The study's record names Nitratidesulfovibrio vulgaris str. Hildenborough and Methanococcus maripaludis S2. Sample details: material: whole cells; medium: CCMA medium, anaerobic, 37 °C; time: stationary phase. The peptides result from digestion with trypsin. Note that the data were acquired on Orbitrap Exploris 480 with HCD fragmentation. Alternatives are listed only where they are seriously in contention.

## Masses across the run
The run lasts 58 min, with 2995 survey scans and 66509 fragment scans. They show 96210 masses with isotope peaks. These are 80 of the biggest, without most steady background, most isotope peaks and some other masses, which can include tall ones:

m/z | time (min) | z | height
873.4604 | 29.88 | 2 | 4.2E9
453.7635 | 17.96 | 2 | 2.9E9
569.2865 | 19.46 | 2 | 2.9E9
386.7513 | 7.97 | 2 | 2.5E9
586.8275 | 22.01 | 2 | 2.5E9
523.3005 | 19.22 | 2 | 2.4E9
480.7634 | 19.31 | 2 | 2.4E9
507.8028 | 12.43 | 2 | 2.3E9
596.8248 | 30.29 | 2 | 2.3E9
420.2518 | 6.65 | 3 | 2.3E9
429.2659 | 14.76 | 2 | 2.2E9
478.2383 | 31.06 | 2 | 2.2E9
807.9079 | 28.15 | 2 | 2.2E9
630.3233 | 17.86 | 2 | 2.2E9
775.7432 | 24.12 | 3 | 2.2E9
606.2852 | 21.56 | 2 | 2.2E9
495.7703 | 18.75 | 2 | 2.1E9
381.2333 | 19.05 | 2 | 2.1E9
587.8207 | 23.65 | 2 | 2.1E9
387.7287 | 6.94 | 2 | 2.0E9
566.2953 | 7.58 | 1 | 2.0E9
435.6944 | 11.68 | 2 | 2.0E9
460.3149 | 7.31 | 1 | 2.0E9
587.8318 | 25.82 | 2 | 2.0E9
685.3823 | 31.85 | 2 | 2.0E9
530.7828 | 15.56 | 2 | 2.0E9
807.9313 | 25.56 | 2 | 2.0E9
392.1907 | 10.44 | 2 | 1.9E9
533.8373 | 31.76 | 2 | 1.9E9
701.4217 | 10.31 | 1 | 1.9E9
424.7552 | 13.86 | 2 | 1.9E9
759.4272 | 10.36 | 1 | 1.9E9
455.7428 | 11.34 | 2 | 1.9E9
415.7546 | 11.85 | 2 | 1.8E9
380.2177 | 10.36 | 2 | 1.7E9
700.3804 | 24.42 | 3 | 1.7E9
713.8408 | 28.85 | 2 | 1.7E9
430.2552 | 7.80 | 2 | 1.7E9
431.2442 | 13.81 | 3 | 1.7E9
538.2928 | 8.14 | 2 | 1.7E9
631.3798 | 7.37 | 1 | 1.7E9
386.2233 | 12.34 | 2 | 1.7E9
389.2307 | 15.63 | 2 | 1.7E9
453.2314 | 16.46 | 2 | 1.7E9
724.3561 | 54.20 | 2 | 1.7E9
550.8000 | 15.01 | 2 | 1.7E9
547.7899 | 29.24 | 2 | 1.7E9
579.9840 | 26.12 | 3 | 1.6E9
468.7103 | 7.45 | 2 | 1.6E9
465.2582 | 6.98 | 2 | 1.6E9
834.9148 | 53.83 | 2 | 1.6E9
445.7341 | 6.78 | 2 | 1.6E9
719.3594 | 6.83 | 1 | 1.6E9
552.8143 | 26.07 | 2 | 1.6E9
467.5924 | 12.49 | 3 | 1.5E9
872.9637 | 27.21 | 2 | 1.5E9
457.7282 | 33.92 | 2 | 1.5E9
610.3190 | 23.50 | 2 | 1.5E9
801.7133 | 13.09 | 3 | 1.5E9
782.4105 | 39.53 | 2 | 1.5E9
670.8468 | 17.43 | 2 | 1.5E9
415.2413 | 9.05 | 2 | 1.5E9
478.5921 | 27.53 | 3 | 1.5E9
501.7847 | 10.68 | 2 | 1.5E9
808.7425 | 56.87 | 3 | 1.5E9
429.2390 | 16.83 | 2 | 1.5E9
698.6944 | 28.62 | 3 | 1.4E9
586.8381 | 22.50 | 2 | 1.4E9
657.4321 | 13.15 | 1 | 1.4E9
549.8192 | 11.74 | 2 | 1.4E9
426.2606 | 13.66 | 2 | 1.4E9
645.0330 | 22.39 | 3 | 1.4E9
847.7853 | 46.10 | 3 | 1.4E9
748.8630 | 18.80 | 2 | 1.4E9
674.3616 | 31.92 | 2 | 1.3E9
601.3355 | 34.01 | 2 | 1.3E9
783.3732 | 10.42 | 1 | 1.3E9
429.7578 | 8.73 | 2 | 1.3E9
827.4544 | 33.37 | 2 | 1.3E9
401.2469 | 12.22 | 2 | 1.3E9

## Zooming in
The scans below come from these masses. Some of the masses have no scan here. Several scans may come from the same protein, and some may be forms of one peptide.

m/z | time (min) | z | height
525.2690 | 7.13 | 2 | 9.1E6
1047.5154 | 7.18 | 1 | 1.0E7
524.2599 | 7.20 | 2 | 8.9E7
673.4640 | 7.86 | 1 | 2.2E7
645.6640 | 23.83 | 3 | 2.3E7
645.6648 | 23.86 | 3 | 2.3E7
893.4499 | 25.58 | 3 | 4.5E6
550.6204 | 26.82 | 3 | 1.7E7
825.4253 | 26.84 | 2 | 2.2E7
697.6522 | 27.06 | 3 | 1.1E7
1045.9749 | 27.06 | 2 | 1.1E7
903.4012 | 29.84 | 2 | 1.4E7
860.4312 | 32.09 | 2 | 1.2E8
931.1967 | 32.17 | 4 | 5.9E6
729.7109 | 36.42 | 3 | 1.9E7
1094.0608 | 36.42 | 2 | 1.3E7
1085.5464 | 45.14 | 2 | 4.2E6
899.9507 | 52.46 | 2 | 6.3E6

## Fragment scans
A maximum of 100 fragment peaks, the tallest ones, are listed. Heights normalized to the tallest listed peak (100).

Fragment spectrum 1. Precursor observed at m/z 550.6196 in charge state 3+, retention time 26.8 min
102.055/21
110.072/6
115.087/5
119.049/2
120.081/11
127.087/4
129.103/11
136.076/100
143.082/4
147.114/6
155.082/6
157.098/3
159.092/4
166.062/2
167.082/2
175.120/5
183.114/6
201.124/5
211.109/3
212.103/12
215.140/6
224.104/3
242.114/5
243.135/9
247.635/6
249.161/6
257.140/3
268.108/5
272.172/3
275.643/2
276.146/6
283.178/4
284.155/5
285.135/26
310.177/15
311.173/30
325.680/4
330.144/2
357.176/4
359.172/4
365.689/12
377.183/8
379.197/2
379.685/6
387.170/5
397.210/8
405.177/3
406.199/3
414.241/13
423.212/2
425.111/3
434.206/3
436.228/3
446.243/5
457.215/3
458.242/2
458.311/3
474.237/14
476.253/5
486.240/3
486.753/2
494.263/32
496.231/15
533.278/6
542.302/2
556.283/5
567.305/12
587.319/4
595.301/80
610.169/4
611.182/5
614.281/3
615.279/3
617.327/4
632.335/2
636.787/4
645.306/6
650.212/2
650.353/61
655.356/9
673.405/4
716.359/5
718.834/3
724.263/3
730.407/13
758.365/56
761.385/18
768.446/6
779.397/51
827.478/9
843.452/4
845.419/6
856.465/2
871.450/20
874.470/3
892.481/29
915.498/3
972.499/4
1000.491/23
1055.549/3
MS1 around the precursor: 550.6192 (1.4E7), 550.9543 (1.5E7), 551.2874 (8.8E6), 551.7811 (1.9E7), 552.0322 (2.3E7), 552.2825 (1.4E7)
Interpreted peaks:
y1 +K: 147.114
y2 +Y: 310.177
y3 +S: 397.210
y4 +P: 494.263
y4 2+: 247.635
y5 2+ +G: 276.146
y6 +V: 650.353
y6 2+: 325.680
y7 +E: 779.397
y8 +L: 892.481
y9 +Y: 1055.549
b2 +FH: 285.135
b4 +PN: 496.231
b5 +V: 595.301
b6 +Y: 758.365
b6 2+: 379.685
b7 +L: 871.450
b7 2+: 436.228
b8 +E: 1000.491
y1-H2O: 129.103
y3-H2O: 379.197
y4-H2O: 476.253
y5-H2O: 533.278
y7-H2O: 761.385
y8-H2O: 874.470
a2: 257.140
a5: 567.305
a7: 843.452
a8: 972.499
internal-GP-CO: 127.087
internal-GP: 155.082
internal-VG: 157.098
internal-PN: 212.103
internal-LE-CO: 215.140
internal-GPS-H2O: 224.104
internal-GPS: 242.114
internal-LE: 243.135
internal-PNV: 311.173
internal-NVY: 377.183
internal-GPSY: 405.177
internal-YLE: 406.199
internal-PNVY: 474.237
internal-PNVYL: 587.319
internal-PNVYLE: 716.359
imm(E): 102.055
imm(H): 110.072
imm(F): 120.081
imm(Y): 136.076
Assignment: FHPNVYLEVGPSYK
Reliability: very strong, 99%

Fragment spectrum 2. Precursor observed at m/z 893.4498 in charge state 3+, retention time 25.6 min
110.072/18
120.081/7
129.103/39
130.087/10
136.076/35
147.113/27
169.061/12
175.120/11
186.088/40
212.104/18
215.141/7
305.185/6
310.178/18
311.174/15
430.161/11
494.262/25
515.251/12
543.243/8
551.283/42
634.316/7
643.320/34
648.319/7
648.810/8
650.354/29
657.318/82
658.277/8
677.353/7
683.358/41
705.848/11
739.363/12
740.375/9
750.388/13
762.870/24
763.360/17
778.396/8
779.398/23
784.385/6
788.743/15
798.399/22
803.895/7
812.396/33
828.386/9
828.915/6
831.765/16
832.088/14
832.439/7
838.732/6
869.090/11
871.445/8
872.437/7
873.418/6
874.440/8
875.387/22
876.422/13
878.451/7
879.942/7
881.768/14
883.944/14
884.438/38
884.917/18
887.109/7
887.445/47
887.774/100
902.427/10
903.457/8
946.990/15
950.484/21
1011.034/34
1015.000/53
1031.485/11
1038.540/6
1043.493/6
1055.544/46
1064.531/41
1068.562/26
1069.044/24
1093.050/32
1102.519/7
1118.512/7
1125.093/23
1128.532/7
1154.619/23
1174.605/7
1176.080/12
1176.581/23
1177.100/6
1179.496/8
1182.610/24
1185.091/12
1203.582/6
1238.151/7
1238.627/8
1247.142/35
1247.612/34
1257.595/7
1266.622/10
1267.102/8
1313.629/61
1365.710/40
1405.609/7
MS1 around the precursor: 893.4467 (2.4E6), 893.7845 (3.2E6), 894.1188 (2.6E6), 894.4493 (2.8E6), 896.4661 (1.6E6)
Relative to scan 1, the neutral mass is about 1028.49 Da heavier. Recurring here: scan 1's y1, y2, y4, y6, y7 and y9. Shifted by that mass, divided by the ion's charge: that scan's b2 to 1313.629 (b11 here), b7 2+ to 950.484 (b16 2+ here).
Interpreted peaks:
y1 +K: 147.113
y2 +Y: 310.178
y4 +PS: 494.262
y5 +G: 551.283
y6 +V: 650.354
y7 +E: 779.398
y9 +YL: 1055.544
y10 +V: 1154.619
y12 +PN: 1365.710
y12 2+: 683.358
y15 2+ +RFH: 903.457
y16 2+ +S: 946.990
y17 2+ +K: 1011.034
y18 2+ +D: 1068.562
y19 2+ +L: 1125.093
y20 2+ +D: 1182.610
y20 3+: 788.743
y21 2+ +E: 1247.142
y22 3+ +Q: 874.440
b2 +GQ: 186.088
b4 +ED: 430.161
b5 +L: 543.243
b6 +D: 658.277
b9 2+ +KSR: 515.251
b10 +F: 1176.581
b11 +H: 1313.629
b11 2+: 657.318
b12 2+ +P: 705.848
b13 2+ +N: 762.870
b14 2+ +V: 812.396
b16 2+ +YL: 950.484
b17 2+ +E: 1015.000
b18 2+ +V: 1064.531
b19 2+ +G: 1093.050
b21 2+ +PS: 1185.091
b22 2+ +Y: 1266.622
y1-H2O: 129.103
y1-NH3: 130.087
y21-NH3 2+: 1238.627
b2-NH3: 169.061
b11-H2O 2+: 648.319
b11-NH3 2+: 648.810
b14-NH3 2+: 803.895
b15-H2O 2+: 884.917
b21-H2O 2+: 1176.080
b22-H2O 2+: 1257.595
parent-H2O 3+: 887.445
parent-NH3 3+: 887.774
internal-PN: 212.104
internal-PNV: 311.174
imm(H): 110.072
imm(F): 120.081
imm(Y): 136.076
Assignment: GQEDLDKSRFHPNVYLEVGPSYK
Reliability: very strong, 99%

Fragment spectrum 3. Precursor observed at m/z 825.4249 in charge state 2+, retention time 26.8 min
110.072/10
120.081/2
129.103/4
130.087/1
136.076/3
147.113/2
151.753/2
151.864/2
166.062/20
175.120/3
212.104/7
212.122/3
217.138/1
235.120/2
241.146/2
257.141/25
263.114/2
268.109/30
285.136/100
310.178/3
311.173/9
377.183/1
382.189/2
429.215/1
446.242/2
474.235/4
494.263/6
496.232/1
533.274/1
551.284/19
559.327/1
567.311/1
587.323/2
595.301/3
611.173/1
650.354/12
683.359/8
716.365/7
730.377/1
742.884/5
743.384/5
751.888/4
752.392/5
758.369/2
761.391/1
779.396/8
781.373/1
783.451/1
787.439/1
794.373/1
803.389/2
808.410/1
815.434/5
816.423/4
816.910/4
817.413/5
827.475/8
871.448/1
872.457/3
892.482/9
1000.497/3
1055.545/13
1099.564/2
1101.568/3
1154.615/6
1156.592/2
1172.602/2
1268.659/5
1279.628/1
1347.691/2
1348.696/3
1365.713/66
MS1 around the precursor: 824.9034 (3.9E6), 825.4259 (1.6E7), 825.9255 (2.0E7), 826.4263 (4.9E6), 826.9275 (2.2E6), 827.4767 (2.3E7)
Same neutral mass as scan 1, at another charge and at about the same time. The peaks in common include that scan's b8, y1, y2, y4, y6, y7, y8 and y9.
Interpreted peaks:
y1 +K: 147.113
y2 +Y: 310.178
y4 +PS: 494.263
y5 +G: 551.284
y6 +V: 650.354
y7 +E: 779.396
y8 +L: 892.482
y9 +Y: 1055.545
y10 +V: 1154.615
y11 +N: 1268.659
y12 +P: 1365.713
y12 2+: 683.359
y13 2+ +H: 751.888
b2 +FH: 285.136
b3 +P: 382.189
b4 +N: 496.232
b5 +V: 595.301
b6 +Y: 758.369
b7 +L: 871.448
b8 +E: 1000.497
b9 +V: 1099.564
b10 +G: 1156.592
y1-H2O: 129.103
y1-NH3: 130.087
y5-H2O: 533.274
y7-H2O: 761.391
y12-H2O: 1347.691
y12-NH3: 1348.696
y13-H2O 2+: 742.884
a2: 257.141
parent-H2O 2+: 816.423
parent-NH3 2+: 816.910
internal-PN: 212.104
internal-HP: 235.120
internal-PNV: 311.173
internal-NVY: 377.183
internal-PNVY: 474.235
internal-PNVYL: 587.323
internal-PNVYLE: 716.365
imm(H): 110.072
imm(F): 120.081
imm(Y): 136.076
y13-H2O 2+ isotope: 743.384
y13 2+ isotope: 752.392
parent-NH3 2+ isotope: 817.413
Assignment: FHPNVYLEVGPSYK
Reliability: very strong, 99%

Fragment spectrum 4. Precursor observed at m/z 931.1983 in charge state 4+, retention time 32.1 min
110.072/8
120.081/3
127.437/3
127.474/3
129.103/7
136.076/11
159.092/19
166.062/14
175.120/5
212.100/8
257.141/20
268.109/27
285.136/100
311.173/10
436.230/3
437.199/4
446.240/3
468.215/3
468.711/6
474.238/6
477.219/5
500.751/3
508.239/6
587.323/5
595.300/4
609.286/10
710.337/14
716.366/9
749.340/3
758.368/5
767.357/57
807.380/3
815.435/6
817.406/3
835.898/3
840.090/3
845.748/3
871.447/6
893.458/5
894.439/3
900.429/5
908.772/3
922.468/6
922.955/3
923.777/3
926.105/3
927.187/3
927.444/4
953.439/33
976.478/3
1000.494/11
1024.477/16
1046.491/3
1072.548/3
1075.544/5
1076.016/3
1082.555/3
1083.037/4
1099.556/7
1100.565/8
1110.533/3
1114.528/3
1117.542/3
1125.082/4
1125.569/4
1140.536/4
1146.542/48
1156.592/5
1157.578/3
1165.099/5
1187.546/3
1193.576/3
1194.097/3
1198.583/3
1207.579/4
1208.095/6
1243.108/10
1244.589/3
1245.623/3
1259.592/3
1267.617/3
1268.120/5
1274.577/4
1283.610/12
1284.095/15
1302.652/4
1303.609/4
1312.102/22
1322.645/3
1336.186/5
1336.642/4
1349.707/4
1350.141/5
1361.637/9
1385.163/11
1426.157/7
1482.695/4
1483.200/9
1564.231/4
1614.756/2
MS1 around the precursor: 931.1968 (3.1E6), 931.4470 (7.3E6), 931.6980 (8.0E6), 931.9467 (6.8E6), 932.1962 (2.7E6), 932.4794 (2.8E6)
Compared with scan 1, this peptide measures about 2071.93 Da heavier. Recurring here: that scan's b2, b5, b6, b7, b7 2+ and b8. Moved by the same mass, divided by the ion's charge: scan 1's y4 2+ to 1283.610 (y22 2+ here), y5 2+ to 1312.102 (y23 2+ here), y6 2+ to 1361.637 (y24 2+ here).
Interpreted peaks:
y1 +R: 175.120
y3 +MM: 437.199
y4 +A: 508.239
y5 +T: 609.286
y6 +T: 710.337
y7 +G: 767.357
y8 +W: 953.439
y8 2+: 477.219
y9 +A: 1024.477
y10 +Y: 1187.546
y11 +S: 1274.577
y22 2+: 1283.610
y23 2+ +G: 1312.102
y24 2+ +V: 1361.637
y25 2+ +E: 1426.157
y26 2+ +L: 1482.695
y27 2+ +Y: 1564.231
y29 4+ +NV: 835.898
y30 3+ +P: 1146.542
b2 +FH: 285.136
b5 +PNV: 595.300
b6 +Y: 758.368
b7 +L: 871.447
b7 2+: 436.230
b8 +E: 1000.494
b8 2+: 500.751
b9 +V: 1099.556
b10 +G: 1156.592
b22 2+: 1268.120
b22 3+: 845.748
b24 2+ +YA: 1385.163
b24 3+: 923.777
y7-H2O: 749.340
y8-H2O 2+: 468.215
y8-NH3 2+: 468.711
y23-NH3 2+: 1303.609
b12-H2O: 1322.645
b22-NH3 2+: 1259.592
a2: 257.141
internal-PNV: 311.173
internal-PNVY: 474.238
internal-PNVYL: 587.323
internal-PNVYLE: 716.366
imm(H): 110.072
imm(F): 120.081
imm(Y): 136.076
imm(W): 159.092
b9 isotope: 1100.565
y26 2+ isotope: 1483.200
Assignment: FHPNVYLEVGPSYKERVESSESYAWGTTAMMR
Reliability: very strong, 99%

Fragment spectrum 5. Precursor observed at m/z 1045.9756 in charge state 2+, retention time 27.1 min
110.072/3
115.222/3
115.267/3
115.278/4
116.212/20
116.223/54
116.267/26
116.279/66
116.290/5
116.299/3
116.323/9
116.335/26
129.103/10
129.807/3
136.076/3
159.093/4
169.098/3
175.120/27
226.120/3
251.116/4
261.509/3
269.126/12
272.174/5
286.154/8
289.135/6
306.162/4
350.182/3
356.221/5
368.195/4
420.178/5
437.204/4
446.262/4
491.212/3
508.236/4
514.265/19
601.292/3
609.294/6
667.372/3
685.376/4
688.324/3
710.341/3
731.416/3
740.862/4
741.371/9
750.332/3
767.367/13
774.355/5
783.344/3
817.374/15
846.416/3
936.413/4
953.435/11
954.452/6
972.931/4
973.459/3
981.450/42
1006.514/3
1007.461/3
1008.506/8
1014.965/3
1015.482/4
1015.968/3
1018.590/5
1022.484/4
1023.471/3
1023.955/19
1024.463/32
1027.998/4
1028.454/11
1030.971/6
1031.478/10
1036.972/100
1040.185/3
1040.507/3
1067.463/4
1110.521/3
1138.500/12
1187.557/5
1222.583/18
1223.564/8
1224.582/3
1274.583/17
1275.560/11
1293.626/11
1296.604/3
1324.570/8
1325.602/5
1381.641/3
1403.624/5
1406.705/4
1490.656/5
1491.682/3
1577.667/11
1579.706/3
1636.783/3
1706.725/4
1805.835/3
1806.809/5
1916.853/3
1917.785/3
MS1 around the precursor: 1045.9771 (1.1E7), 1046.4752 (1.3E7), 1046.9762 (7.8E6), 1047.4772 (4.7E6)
Compared with scan 4, the neutral mass is about 1630.83 Da lighter. Shared peaks include that scan's y4, y5, y6, y7, y8, y9, y10 and y11.
Interpreted peaks:
y1 +R: 175.120
y2 +M: 306.162
y3 +M: 437.204
y4 +A: 508.236
y5 +T: 609.294
y6 +T: 710.341
y7 +G: 767.367
y8 +W: 953.435
y9 +A: 1024.463
y10 +Y: 1187.557
y11 +S: 1274.583
y12 +E: 1403.624
y13 +S: 1490.656
y14 +S: 1577.667
y15 +E: 1706.725
y17 2+ +RV: 981.450
b2 +ER: 286.154
b4 +VE: 514.265
b5 +S: 601.292
b6 +S: 688.324
b7 +E: 817.374
b9 +SY: 1067.463
b10 +A: 1138.500
b11 +W: 1324.570
b17: 1916.853
y2-NH3: 289.135
y3-NH3: 420.178
y4-NH3: 491.212
y7-NH3: 750.332
y8-NH3: 936.413
y9-NH3: 1007.461
y17-NH3 2+: 972.931
b2-NH3: 269.126
b3-NH3: 368.195
b14-H2O 2+: 783.344
parent-H2O 2+: 1036.972
imm(Y): 136.076
imm(W): 159.093
Assignment: ERVESSESYAWGTTAMMR
Reliability: very strong, 99%

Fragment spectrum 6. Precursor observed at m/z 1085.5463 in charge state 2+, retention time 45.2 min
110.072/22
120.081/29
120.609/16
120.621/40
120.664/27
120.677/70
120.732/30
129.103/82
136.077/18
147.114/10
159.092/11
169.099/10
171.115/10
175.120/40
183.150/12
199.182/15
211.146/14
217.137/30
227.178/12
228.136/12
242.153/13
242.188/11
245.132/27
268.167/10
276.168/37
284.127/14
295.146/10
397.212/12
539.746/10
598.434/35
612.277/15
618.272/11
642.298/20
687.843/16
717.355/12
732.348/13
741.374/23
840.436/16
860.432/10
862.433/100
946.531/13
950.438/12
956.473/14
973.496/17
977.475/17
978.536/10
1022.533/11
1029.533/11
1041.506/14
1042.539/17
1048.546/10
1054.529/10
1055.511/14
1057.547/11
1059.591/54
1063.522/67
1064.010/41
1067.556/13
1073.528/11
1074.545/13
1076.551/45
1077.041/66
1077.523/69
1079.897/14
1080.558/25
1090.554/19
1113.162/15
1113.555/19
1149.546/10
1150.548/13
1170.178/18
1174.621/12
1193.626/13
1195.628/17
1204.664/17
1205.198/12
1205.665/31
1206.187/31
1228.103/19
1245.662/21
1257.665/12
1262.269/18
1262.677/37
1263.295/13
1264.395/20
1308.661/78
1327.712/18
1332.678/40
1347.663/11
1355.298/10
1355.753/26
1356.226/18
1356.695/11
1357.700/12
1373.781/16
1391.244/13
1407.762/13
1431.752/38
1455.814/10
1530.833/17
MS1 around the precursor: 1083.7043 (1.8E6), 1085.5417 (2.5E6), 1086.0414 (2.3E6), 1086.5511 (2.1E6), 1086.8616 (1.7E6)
Interpreted peaks:
y1 +R: 175.120
y2 +T: 276.168
y7: 862.433
y9 +LD: 1090.554
b5: 612.277
b9: 1080.558
b10 +L: 1193.626
b11 +D: 1308.661
y9-NH3: 1073.528
b8-NH3: 950.438
b9-NH3: 1063.522
parent-H2O 2+: 1076.551
parent-NH3 2+: 1077.041
Assignment: [Gln->pyro-Glu]-QSRQELQNLLDTLNEETR
Reliability: strong, 90%

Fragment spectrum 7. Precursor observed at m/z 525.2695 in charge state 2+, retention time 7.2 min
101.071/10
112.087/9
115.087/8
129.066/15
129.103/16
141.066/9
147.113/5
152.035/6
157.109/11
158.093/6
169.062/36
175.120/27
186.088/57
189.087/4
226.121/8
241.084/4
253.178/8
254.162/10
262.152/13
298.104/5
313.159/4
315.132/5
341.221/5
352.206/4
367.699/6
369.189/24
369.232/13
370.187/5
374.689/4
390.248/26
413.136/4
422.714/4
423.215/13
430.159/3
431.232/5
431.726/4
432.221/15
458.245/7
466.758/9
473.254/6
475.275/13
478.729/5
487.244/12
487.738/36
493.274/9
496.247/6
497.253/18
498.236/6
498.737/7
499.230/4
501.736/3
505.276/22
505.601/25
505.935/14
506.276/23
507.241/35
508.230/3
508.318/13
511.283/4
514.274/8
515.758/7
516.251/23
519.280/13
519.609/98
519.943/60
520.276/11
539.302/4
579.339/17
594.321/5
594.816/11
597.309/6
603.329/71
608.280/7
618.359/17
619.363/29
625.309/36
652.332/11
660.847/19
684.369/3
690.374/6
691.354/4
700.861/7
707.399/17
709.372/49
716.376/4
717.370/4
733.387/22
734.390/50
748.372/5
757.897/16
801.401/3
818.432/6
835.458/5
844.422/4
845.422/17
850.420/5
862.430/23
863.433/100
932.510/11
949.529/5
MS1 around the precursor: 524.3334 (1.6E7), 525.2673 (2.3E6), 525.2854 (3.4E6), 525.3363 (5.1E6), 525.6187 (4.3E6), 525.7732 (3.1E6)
Interpreted peaks:
y1 +R: 175.120
y2 +S: 262.152
y3 +K: 390.248
y4 +D: 505.276
y5 +L: 618.359
y6 +D: 733.387
y7 +E: 862.430
b2 +GQ: 186.088
b3 +E: 315.132
b4 +D: 430.159
y1-H2O: 157.109
y7-H2O: 844.422
y7-H2O 2+: 422.714
b2-NH3: 169.062
b3-NH3: 298.104
b4-NH3: 413.136
a2: 158.093
imm(Q): 101.071
imm(R-NH3): 112.087
y7-H2O 2+ isotope: 423.215
y4 isotope: 506.276
y5 isotope: 619.363
y6 isotope: 734.390
y7-H2O isotope: 845.422
y7 isotope: 863.433
Assignment: GQEDLDKSR with an M+2 precursor
Reliability: strong, 90%

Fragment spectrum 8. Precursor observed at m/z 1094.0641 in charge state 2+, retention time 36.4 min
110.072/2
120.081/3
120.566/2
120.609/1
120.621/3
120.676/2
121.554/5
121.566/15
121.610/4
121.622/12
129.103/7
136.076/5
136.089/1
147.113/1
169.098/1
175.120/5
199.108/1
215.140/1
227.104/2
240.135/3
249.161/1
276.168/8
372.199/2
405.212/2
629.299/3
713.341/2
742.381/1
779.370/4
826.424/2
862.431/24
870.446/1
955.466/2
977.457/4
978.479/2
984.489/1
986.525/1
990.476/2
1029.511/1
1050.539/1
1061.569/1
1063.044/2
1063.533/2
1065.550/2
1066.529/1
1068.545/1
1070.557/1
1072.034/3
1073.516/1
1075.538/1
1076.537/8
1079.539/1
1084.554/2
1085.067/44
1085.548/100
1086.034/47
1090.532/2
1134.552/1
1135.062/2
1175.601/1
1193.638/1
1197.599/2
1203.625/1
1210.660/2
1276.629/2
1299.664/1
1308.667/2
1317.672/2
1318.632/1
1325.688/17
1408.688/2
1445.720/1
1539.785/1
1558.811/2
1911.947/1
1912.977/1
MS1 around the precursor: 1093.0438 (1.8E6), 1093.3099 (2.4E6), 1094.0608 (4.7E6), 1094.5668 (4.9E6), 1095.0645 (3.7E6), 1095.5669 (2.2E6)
Relative to scan 6, this peptide measures about 17.04 Da heavier. Shared peaks include that scan's y1, y2, y7 and y9. Shifted by that mass: scan 6's b5 to 629.299, b10 to 1210.660, b11 to 1325.688.
Interpreted peaks:
y1 +R: 175.120
y2 +T: 276.168
y3 +E: 405.212
y7: 862.431
y8 +D: 977.457
y9 +L: 1090.532
y10 +L: 1203.625
y11 +N: 1317.672
y12 +Q: 1445.720
y13 +L: 1558.811
b3 +QSR: 372.199
b5 +QE: 629.299
b6 +L: 742.381
b7 +Q: 870.446
b8 +N: 984.489
b10 +LL: 1210.660
b11 +D: 1325.688
b16: 1911.947
y9-NH3: 1073.516
y11-H2O: 1299.664
b10-NH3: 1193.638
b11-NH3: 1308.667
parent-NH3 2+: 1085.548
internal-TL: 215.140
Assignment: QSRQELQNLLDTLNEETR
Reliability: very strong, 99%

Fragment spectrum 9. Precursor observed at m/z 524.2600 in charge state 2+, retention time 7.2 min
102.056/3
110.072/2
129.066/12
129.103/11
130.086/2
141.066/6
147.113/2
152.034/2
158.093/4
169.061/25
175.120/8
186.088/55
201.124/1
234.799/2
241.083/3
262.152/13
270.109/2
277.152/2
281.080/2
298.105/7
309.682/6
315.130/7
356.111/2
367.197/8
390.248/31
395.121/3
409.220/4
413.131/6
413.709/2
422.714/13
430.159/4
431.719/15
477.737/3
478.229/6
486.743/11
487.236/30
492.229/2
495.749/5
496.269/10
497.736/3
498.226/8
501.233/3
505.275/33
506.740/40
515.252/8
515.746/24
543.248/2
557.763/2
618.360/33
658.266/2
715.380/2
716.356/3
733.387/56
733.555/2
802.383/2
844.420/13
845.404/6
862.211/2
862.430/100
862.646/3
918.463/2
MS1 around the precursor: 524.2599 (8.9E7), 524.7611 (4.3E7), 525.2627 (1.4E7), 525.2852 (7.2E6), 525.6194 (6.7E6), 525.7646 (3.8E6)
Relative to scan 2, the neutral mass is about 1630.82 Da lighter. Shared peaks include scan 2's b2, b4, b5 and b6. Shifted by that mass, divided by the ion's charge: scan 2's y19 2+ to 309.682 (y5 2+ here), y20 2+ to 367.197 (y6 2+ here).
Interpreted peaks:
y1 +R: 175.120
y2 +S: 262.152
y3 +K: 390.248
y4 +D: 505.275
y5 +L: 618.360
y5 2+: 309.682
y6 +D: 733.387
y6 2+: 367.197
y7 +E: 862.430
y7 2+: 431.719
y8 2+ +Q: 495.749
b2 +GQ: 186.088
b3 +E: 315.130
b4 +D: 430.159
b5 +L: 543.248
b6 +D: 658.266
y6-H2O: 715.380
y6-NH3: 716.356
y7-H2O: 844.420
y7-NH3: 845.404
y7-H2O 2+: 422.714
y8-H2O 2+: 486.743
y8-NH3 2+: 487.236
b2-NH3: 169.061
b3-NH3: 298.105
b4-NH3: 413.131
a2: 158.093
parent-H2O 2+: 515.252
parent-NH3 2+: 515.746
imm(E): 102.056
Assignment: GQEDLDKSR
Reliability: very strong, 99%

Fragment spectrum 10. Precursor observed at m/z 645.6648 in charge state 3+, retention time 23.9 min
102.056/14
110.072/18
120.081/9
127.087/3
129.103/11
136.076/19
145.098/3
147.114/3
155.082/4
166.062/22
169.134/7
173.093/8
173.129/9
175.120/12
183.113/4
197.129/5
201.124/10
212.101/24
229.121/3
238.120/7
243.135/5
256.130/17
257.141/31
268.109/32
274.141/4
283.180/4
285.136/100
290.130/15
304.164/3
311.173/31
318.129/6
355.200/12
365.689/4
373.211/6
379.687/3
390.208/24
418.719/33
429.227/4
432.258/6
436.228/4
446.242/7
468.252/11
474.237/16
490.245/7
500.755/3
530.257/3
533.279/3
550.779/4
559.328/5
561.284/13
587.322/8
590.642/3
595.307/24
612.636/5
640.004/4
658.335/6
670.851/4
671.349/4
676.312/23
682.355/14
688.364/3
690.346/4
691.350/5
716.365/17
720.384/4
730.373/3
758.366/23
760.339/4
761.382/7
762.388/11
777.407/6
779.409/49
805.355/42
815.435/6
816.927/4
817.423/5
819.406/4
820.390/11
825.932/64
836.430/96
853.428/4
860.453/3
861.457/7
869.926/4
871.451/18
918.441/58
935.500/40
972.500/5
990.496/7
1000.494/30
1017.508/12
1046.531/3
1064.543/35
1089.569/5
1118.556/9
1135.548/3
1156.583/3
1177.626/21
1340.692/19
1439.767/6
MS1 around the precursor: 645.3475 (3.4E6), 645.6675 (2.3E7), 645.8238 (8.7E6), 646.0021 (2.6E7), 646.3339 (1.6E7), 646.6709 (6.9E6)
Compared with scan 1, the neutral mass is about 285.14 Da heavier. Recurring here: scan 1's b2, b5, b6, b6 2+, b7, b7 2+ and b8. Shifted by that mass, divided by the ion's charge: that scan's y1 to 432.258 (y3 here), y3 to 682.355 (y5 here), y4 to 779.409 (y6 here), y4 2+ to 390.208 (y6 2+ here), y5 2+ to 418.719 (y7 2+ here).
Interpreted peaks:
y1 +R: 175.120
y2 +E: 304.164
y3 +K: 432.258
y5 +SY: 682.355
y6 +P: 779.409
y6 2+: 390.208
y7 +G: 836.430
y7 2+: 418.719
y8 +V: 935.500
y8 2+: 468.252
y9 +E: 1064.543
y10 +L: 1177.626
y11 +Y: 1340.692
y11 2+: 670.851
y12 +V: 1439.767
y12 2+: 720.384
y13 2+ +N: 777.407
y14 2+ +P: 825.932
b2 +FH: 285.136
b5 +PNV: 595.307
b6 +Y: 758.366
b6 2+: 379.687
b7 +L: 871.451
b7 2+: 436.228
b8 +E: 1000.494
b8 2+: 500.755
b10 +VG: 1156.583
y6-NH3: 762.388
y7-NH3: 819.406
y9-H2O: 1046.531
y14-H2O 2+: 816.927
y14-NH3 2+: 817.423
a2: 257.141
a6: 730.373
a8: 972.500
internal-GP-CO: 127.087
internal-GP: 155.082
internal-EV-CO: 201.124
internal-EV: 229.121
internal-LE: 243.135
internal-PNV: 311.173
internal-PNVY: 474.237
internal-PNVYL: 587.322
internal-PNVYLE: 716.365
imm(E): 102.056
imm(H): 110.072
imm(F): 120.081
imm(Y): 136.076
y11 2+ isotope: 671.349
Assignment: FHPNVYLEVGPSYKER
Reliability: very strong, 99%

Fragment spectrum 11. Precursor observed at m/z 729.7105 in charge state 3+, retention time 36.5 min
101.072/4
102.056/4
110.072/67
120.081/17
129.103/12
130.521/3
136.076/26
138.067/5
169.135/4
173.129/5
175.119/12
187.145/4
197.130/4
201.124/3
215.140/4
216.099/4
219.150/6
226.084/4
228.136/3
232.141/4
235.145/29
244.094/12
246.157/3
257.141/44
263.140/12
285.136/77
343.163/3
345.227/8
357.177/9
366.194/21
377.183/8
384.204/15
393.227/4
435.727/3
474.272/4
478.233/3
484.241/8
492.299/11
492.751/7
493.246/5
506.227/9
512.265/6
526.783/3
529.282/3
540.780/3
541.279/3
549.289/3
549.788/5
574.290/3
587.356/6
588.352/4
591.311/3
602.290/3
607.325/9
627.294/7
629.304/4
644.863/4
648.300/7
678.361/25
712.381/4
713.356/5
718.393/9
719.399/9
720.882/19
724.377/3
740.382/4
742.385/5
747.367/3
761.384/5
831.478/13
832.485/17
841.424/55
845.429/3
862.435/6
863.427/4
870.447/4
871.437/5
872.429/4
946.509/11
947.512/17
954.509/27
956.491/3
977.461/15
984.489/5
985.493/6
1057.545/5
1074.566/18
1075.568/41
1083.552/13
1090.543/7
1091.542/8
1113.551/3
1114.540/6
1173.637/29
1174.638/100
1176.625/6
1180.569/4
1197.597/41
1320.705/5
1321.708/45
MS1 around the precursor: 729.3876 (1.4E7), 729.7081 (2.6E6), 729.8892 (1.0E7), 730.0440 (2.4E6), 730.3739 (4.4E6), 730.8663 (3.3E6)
Same neutral mass as scan 8, in a different charge state and at about the same time. Recurring here: that scan's b5, b6, b7, b8, y1, y7, y8 and y9.
Interpreted peaks:
y1 +R: 175.119
y5: 648.300
y6 +L: 761.384
y7 +T: 862.435
y8 +D: 977.461
y9 +L: 1090.543
b2 +QS: 216.099
b5 +RQE: 629.304
b6 +L: 742.385
b7 +Q: 870.447
b7 2+: 435.727
b8 +N: 984.489
b8 2+: 492.751
b9 2+ +L: 549.289
b16 2+: 956.491
b6-H2O: 724.377
b8-NH3 2+: 484.241
b9-NH3 2+: 540.780
a1: 101.072
imm(E): 102.056
b9-NH3 2+ isotope: 541.279
y9 isotope: 1091.542
Assignment: QSRQELQNLLDTLNEETR
Reliability: strong, 90%
Looks chimeric with: HFVQDLMLELGR (2+, m/z 729.39): y2 232.141, b2 285.136, y3 345.227, b3 384.204, y4 474.272, b4 512.265, y5 587.356, b5 627.294, y6 718.393, b6 740.382, y7 831.478, y8 946.509, y9 1074.566, b9 1113.551, y10 1173.637, y11 1320.705

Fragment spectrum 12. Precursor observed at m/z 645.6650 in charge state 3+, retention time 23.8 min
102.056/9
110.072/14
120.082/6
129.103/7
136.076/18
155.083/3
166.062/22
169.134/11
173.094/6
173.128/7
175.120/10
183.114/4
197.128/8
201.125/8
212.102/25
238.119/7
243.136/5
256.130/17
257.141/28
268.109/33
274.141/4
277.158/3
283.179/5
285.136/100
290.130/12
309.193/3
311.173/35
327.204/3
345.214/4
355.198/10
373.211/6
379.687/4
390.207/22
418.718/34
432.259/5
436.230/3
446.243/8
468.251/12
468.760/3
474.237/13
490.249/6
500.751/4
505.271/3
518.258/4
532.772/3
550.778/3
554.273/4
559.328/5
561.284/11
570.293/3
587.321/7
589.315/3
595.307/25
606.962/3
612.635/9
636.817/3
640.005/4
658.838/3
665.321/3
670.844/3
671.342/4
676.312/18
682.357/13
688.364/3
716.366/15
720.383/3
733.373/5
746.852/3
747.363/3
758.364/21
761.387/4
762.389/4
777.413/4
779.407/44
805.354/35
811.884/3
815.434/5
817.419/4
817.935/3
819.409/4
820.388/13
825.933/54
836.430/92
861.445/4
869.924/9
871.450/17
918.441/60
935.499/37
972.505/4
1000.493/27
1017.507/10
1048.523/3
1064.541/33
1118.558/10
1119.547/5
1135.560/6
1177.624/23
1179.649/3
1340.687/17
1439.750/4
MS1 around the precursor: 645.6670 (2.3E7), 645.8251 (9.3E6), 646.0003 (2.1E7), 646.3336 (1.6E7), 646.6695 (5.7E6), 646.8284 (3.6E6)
The same precursor as scan 10 and at about the same time. Shared peaks include that scan's y7 2+, y8, y8 2+, y9, y10, y12, y12 2+ and y14 2+.
Interpreted peaks:
y1 +R: 175.120
y3 +KE: 432.259
y5 +SY: 682.357
y6 +P: 779.407
y6 2+: 390.207
y7 +G: 836.430
y7 2+: 418.718
y8 +V: 935.499
y8 2+: 468.251
y9 +E: 1064.541
y9 2+: 532.772
y10 +L: 1177.624
y10 2+: 589.315
y12 +VY: 1439.750
y12 2+: 720.383
y14 2+ +PN: 825.933
b2 +FH: 285.136
b5 +PNV: 595.307
b6 +Y: 758.364
b6 2+: 379.687
b7 +L: 871.450
b7 2+: 436.230
b8 +E: 1000.493
b8 2+: 500.751
b12 2+: 670.844
y5-NH3: 665.321
y6-NH3: 762.389
y7-NH3: 819.409
y14-NH3 2+: 817.419
a2: 257.141
a8: 972.505
internal-GP: 155.083
internal-PN: 212.102
internal-LE: 243.136
internal-YL: 277.158
internal-PNV: 311.173
internal-PNVY: 474.237
internal-VYLE: 505.271
internal-PNVYL: 587.321
internal-PNVYLE: 716.366
imm(E): 102.056
imm(H): 110.072
imm(F): 120.082
imm(Y): 136.076
b12 2+ isotope: 671.342
Assignment: FHPNVYLEVGPSYKER
Reliability: very strong, 99%

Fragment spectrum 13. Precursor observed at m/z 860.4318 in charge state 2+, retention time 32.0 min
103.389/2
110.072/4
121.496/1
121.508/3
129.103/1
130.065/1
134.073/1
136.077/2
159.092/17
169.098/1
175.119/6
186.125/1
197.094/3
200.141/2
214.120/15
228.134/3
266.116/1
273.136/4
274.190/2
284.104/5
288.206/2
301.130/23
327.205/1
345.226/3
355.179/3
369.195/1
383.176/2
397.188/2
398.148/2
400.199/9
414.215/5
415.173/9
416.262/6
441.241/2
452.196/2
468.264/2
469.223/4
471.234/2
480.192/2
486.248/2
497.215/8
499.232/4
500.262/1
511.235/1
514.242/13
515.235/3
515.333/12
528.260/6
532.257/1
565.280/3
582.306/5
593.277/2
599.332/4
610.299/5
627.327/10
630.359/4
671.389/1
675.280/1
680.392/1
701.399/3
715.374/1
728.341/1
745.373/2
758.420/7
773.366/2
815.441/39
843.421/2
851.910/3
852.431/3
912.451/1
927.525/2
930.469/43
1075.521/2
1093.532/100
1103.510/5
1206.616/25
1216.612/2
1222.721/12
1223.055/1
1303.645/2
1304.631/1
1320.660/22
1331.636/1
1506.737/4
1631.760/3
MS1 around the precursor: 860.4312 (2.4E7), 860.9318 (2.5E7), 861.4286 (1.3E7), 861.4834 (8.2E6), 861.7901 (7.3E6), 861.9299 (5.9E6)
Interpreted peaks:
y1 +R: 175.119
y2 +V: 274.190
y3 +A: 345.226
y4 +A: 416.262
y5 +V: 515.333
y6 +D: 630.359
y7 +A: 701.399
y8 +G: 758.420
y9 +G: 815.441
y10 +D: 930.469
y11 +Y: 1093.532
y12 +I: 1206.616
y13 +N: 1320.660
y14 +W: 1506.737
b2 +VN: 214.120
b3 +W: 400.199
b4 +N: 514.242
b5 +I: 627.327
y10-H2O: 912.451
y11-H2O: 1075.521
y13-NH3: 1303.645
b2-NH3: 197.094
b3-NH3: 383.176
b4-NH3: 497.215
b5-NH3: 610.299
b6-NH3: 773.366
a2: 186.125
a4: 486.248
a5: 599.332
parent-NH3 2+: 851.910
internal-NI-CO: 200.141
internal-NI: 228.134
internal-NW-CO: 273.136
internal-NW: 301.130
internal-WNI: 414.215
internal-NWN: 415.173
internal-NWNI: 528.260
imm(Y): 136.077
imm(W): 159.092
Assignment: VNWNIYDGGADVAAVR
Reliability: very strong, 99%

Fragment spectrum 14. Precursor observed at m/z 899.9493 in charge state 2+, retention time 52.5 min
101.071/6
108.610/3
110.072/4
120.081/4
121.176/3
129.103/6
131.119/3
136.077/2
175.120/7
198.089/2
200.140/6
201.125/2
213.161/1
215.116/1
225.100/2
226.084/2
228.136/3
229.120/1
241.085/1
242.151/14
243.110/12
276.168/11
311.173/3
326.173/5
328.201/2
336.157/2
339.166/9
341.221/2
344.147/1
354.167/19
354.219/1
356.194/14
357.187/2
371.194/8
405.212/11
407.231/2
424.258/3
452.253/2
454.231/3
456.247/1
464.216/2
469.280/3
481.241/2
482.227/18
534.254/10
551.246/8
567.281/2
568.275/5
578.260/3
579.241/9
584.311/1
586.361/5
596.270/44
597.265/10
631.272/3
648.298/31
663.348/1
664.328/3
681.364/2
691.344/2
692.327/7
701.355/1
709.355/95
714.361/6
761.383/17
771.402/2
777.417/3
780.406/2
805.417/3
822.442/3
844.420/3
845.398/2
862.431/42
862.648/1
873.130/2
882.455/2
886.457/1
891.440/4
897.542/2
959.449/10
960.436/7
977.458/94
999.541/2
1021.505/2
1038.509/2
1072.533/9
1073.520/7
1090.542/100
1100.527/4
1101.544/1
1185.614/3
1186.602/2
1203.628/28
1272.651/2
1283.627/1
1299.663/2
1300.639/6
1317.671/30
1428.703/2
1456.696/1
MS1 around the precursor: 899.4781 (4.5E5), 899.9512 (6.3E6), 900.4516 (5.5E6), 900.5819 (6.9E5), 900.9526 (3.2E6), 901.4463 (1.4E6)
Against scan 6, the neutral mass is about 371.19 Da lighter. Shared peaks include scan 6's y1, y2, y7 and y9. Moved by the same mass: that scan's b5 to 241.085 (b2 here), b9 to 709.355 (b6 here), b10 to 822.442 (b7 here).
Interpreted peaks:
y1 +R: 175.120
y2 +T: 276.168
y3 +E: 405.212
y4 +E: 534.254
y5 +N: 648.298
y6 +L: 761.383
y7 +T: 862.431
y8 +D: 977.458
y9 +L: 1090.542
y10 +L: 1203.628
y11 +N: 1317.671
b2 +[Gln->pyro-Glu]-QE: 241.085
b3 +L: 354.167
b4 +Q: 482.227
b5 +N: 596.270
b6 +L: 709.355
b7 +L: 822.442
b9 +DT: 1038.509
y5-NH3: 631.272
y7-NH3: 845.398
y8-H2O: 959.449
y8-NH3: 960.436
y9-H2O: 1072.533
y9-NH3: 1073.520
y10-H2O: 1185.614
y10-NH3: 1186.602
y11-H2O: 1299.663
y11-NH3: 1300.639
y12-NH3: 1428.703
y12-H2O 2+: 714.361
y13-NH3 2+: 771.402
b3-H2O: 336.157
b4-H2O: 464.216
b5-H2O: 578.260
b5-NH3: 579.241
b6-H2O: 691.344
b6-NH3: 692.327
b7-NH3: 805.417
a3: 326.173
a4: 454.231
a5: 568.275
a6: 681.364
parent-NH3 2+: 891.440
internal-NL-CO: 200.140
internal-LD-CO: 201.125
internal-QN-CO: 215.116
internal-NL: 228.136
internal-LD: 229.120
internal-LQ: 242.151
internal-QN: 243.110
internal-NLL: 341.221
internal-LQN: 356.194
internal-ELQ: 371.194
internal-NLLD: 456.247
internal-LQNL: 469.280
imm(Q): 101.071
Assignment: [Gln->pyro-Glu]-QELQNLLDTLNEETR
Reliability: very strong, 99%

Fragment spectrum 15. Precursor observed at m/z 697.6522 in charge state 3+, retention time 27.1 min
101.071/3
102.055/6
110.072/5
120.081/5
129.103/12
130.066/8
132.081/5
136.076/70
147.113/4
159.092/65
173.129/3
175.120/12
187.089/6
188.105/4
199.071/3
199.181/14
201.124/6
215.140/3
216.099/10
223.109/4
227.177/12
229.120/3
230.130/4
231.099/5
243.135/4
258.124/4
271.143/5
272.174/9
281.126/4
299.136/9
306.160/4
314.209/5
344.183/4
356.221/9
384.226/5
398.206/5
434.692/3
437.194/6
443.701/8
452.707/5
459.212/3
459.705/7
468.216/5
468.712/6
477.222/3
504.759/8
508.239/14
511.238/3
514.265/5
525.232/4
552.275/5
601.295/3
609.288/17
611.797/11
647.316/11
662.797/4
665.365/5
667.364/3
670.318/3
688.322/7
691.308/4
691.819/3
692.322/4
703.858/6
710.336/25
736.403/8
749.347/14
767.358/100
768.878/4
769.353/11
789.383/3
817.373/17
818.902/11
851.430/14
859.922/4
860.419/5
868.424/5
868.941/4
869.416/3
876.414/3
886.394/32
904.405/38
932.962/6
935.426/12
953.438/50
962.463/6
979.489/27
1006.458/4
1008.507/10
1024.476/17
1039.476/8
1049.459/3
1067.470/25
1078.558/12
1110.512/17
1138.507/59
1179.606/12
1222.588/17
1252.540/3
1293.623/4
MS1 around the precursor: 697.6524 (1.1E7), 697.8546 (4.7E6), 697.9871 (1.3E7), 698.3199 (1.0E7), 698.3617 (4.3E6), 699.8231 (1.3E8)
Same neutral mass as scan 5, in a different charge state and at about the same time. Recurring here: that scan's y1, y2, y4, y5, y6, y7, y8 and y9.
Interpreted peaks:
y1 +R: 175.120
y2 +M: 306.160
y4 +AM: 508.239
y5 +T: 609.288
y6 +T: 710.336
y7 +G: 767.358
y8 +W: 953.438
y8 2+: 477.222
y9 +A: 1024.476
b4: 514.265
b5 +S: 601.295
b7 +SE: 817.373
b8 +S: 904.405
b8 2+: 452.707
b9 +Y: 1067.470
b10 +A: 1138.507
b11 2+ +W: 662.797
b12 2+ +G: 691.308
y6-H2O: 692.322
y7-H2O: 749.347
y8-H2O: 935.426
y8-H2O 2+: 468.216
y8-NH3 2+: 468.712
y9-H2O: 1006.458
b6-H2O: 670.318
b8-H2O: 886.394
b8-H2O 2+: 443.701
b9-H2O: 1049.459
b9-H2O 2+: 525.232
a1: 102.055
a7: 789.383
a8: 876.414
a9: 1039.476
a10: 1110.512
internal-VE-CO: 201.124
internal-VE: 229.120
internal-AW-CO: 230.130
internal-AW: 258.124
imm(Y): 136.076
imm(W): 159.092
Assignment: ERVESSESYAWGTTAMMR
Reliability: very strong, 99%

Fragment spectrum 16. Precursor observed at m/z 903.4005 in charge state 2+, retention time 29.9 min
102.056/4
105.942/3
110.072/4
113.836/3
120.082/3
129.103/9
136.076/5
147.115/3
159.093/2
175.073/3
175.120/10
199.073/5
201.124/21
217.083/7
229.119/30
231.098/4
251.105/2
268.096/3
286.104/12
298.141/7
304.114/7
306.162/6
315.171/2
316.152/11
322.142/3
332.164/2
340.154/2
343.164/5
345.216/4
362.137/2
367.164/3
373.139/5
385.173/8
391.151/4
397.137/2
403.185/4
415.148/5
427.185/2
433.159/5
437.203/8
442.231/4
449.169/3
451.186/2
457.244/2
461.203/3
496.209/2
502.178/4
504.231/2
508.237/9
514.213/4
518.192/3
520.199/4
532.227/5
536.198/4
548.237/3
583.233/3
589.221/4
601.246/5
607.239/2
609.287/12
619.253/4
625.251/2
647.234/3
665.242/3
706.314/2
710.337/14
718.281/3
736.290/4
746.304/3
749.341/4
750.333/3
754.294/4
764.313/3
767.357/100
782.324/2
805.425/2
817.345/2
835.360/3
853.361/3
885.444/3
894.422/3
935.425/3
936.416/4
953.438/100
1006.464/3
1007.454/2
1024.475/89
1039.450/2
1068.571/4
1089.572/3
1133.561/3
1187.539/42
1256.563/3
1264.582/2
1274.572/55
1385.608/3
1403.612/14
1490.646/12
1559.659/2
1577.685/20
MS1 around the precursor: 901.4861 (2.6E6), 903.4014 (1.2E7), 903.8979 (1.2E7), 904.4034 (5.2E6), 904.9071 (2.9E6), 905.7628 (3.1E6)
Compared with scan 15, this peptide measures about 285.15 Da lighter. Recurring here: scan 15's y1, y2, y4, y5, y6, y7, y8 and y9. Moved by the same mass: scan 15's b4 to 229.119 (b2 here), b5 to 316.152 (b3 here), b7 to 532.227 (b5 here), b9 to 782.324 (b7 here), b10 to 853.361 (b8 here).
Interpreted peaks:
y1 +R: 175.120
y2 +M: 306.162
y3 +M: 437.203
y4 +A: 508.237
y5 +T: 609.287
y6 +T: 710.337
y7 +G: 767.357
y8 +W: 953.438
y9 +A: 1024.475
y10 +Y: 1187.539
y11 +S: 1274.572
y12 +E: 1403.612
y13 +S: 1490.646
y14 +S: 1577.685
b2 +VE: 229.119
b3 +S: 316.152
b4 +S: 403.185
b5 +E: 532.227
b7 +SY: 782.324
b8 +A: 853.361
b9 +W: 1039.450
y7-H2O: 749.341
y7-NH3: 750.333
y8-H2O: 935.425
y8-NH3: 936.416
y9-H2O: 1006.464
y9-NH3: 1007.454
y9-NH3 2+: 504.231
y11-H2O: 1256.563
y12-H2O: 1385.608
y14-H2O: 1559.659
b3-H2O: 298.141
b4-H2O: 385.173
b5-H2O: 514.213
b6-H2O: 601.246
b7-H2O: 764.313
a2: 201.124
internal-SS: 175.073
internal-ES-H2O: 199.073
internal-ES: 217.083
internal-SY: 251.105
internal-ESS-H2O: 286.104
internal-ESS: 304.114
internal-SYA: 322.142
internal-SSES: 391.151
internal-ESSE: 433.159
internal-ESYA: 451.186
imm(E): 102.056
imm(Y): 136.076
imm(W): 159.093
Assignment: VESSESYAWGTTAMMR
Reliability: very strong, 99%

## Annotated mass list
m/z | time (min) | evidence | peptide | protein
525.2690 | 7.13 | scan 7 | GQEDLDKSR with an M+2 precursor | Type I secretion outer membrane protein, TolC family (Q72DB6)
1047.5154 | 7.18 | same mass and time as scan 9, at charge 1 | GQEDLDKSR | Type I secretion outer membrane protein, TolC family (Q72DB6)
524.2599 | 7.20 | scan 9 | GQEDLDKSR | Type I secretion outer membrane protein, TolC family (Q72DB6)
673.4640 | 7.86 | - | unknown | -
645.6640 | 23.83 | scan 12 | FHPNVYLEVGPSYKER | Type I secretion outer membrane protein, TolC family (Q72DB6)
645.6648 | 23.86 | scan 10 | FHPNVYLEVGPSYKER | Type I secretion outer membrane protein, TolC family (Q72DB6)
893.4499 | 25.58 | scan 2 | GQEDLDKSRFHPNVYLEVGPSYK | Type I secretion outer membrane protein, TolC family (Q72DB6)
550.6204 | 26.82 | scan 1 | FHPNVYLEVGPSYK | Type I secretion outer membrane protein, TolC family (Q72DB6)
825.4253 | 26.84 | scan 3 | FHPNVYLEVGPSYK | Type I secretion outer membrane protein, TolC family (Q72DB6)
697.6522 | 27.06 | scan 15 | ERVESSESYAWGTTAMMR | Type I secretion outer membrane protein, TolC family (Q72DB6)
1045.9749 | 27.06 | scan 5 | ERVESSESYAWGTTAMMR | Type I secretion outer membrane protein, TolC family (Q72DB6)
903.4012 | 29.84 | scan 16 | VESSESYAWGTTAMMR | Type I secretion outer membrane protein, TolC family (Q72DB6)
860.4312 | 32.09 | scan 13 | VNWNIYDGGADVAAVR | Type I secretion outer membrane protein, TolC family (Q72DB6)
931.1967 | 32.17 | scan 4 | FHPNVYLEVGPSYKERVESSESYAWGTTAMMR | Type I secretion outer membrane protein, TolC family (Q72DB6)
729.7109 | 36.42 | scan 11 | QSRQELQNLLDTLNEETR | Type I secretion outer membrane protein, TolC family (Q72DB6)
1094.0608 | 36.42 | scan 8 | QSRQELQNLLDTLNEETR | Type I secretion outer membrane protein, TolC family (Q72DB6)
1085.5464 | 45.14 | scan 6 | [Gln->pyro-Glu]-QSRQELQNLLDTLNEETR | Type I secretion outer membrane protein, TolC family (Q72DB6)
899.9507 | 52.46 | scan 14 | [Gln->pyro-Glu]-QELQNLLDTLNEETR | Type I secretion outer membrane protein, TolC family (Q72DB6)

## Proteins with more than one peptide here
- Scans 1, 2, 3, 4, 5, 6, 7, 8, 9, 10, 11, 12, 13, 14, 15 and 16: 10 peptides of Type I secretion outer membrane protein, TolC family (DVU_1013, Q72DB6, Nitratidesulfovibrio vulgaris). These scans cover residues 275-331 and 339-356 of its 456 residues.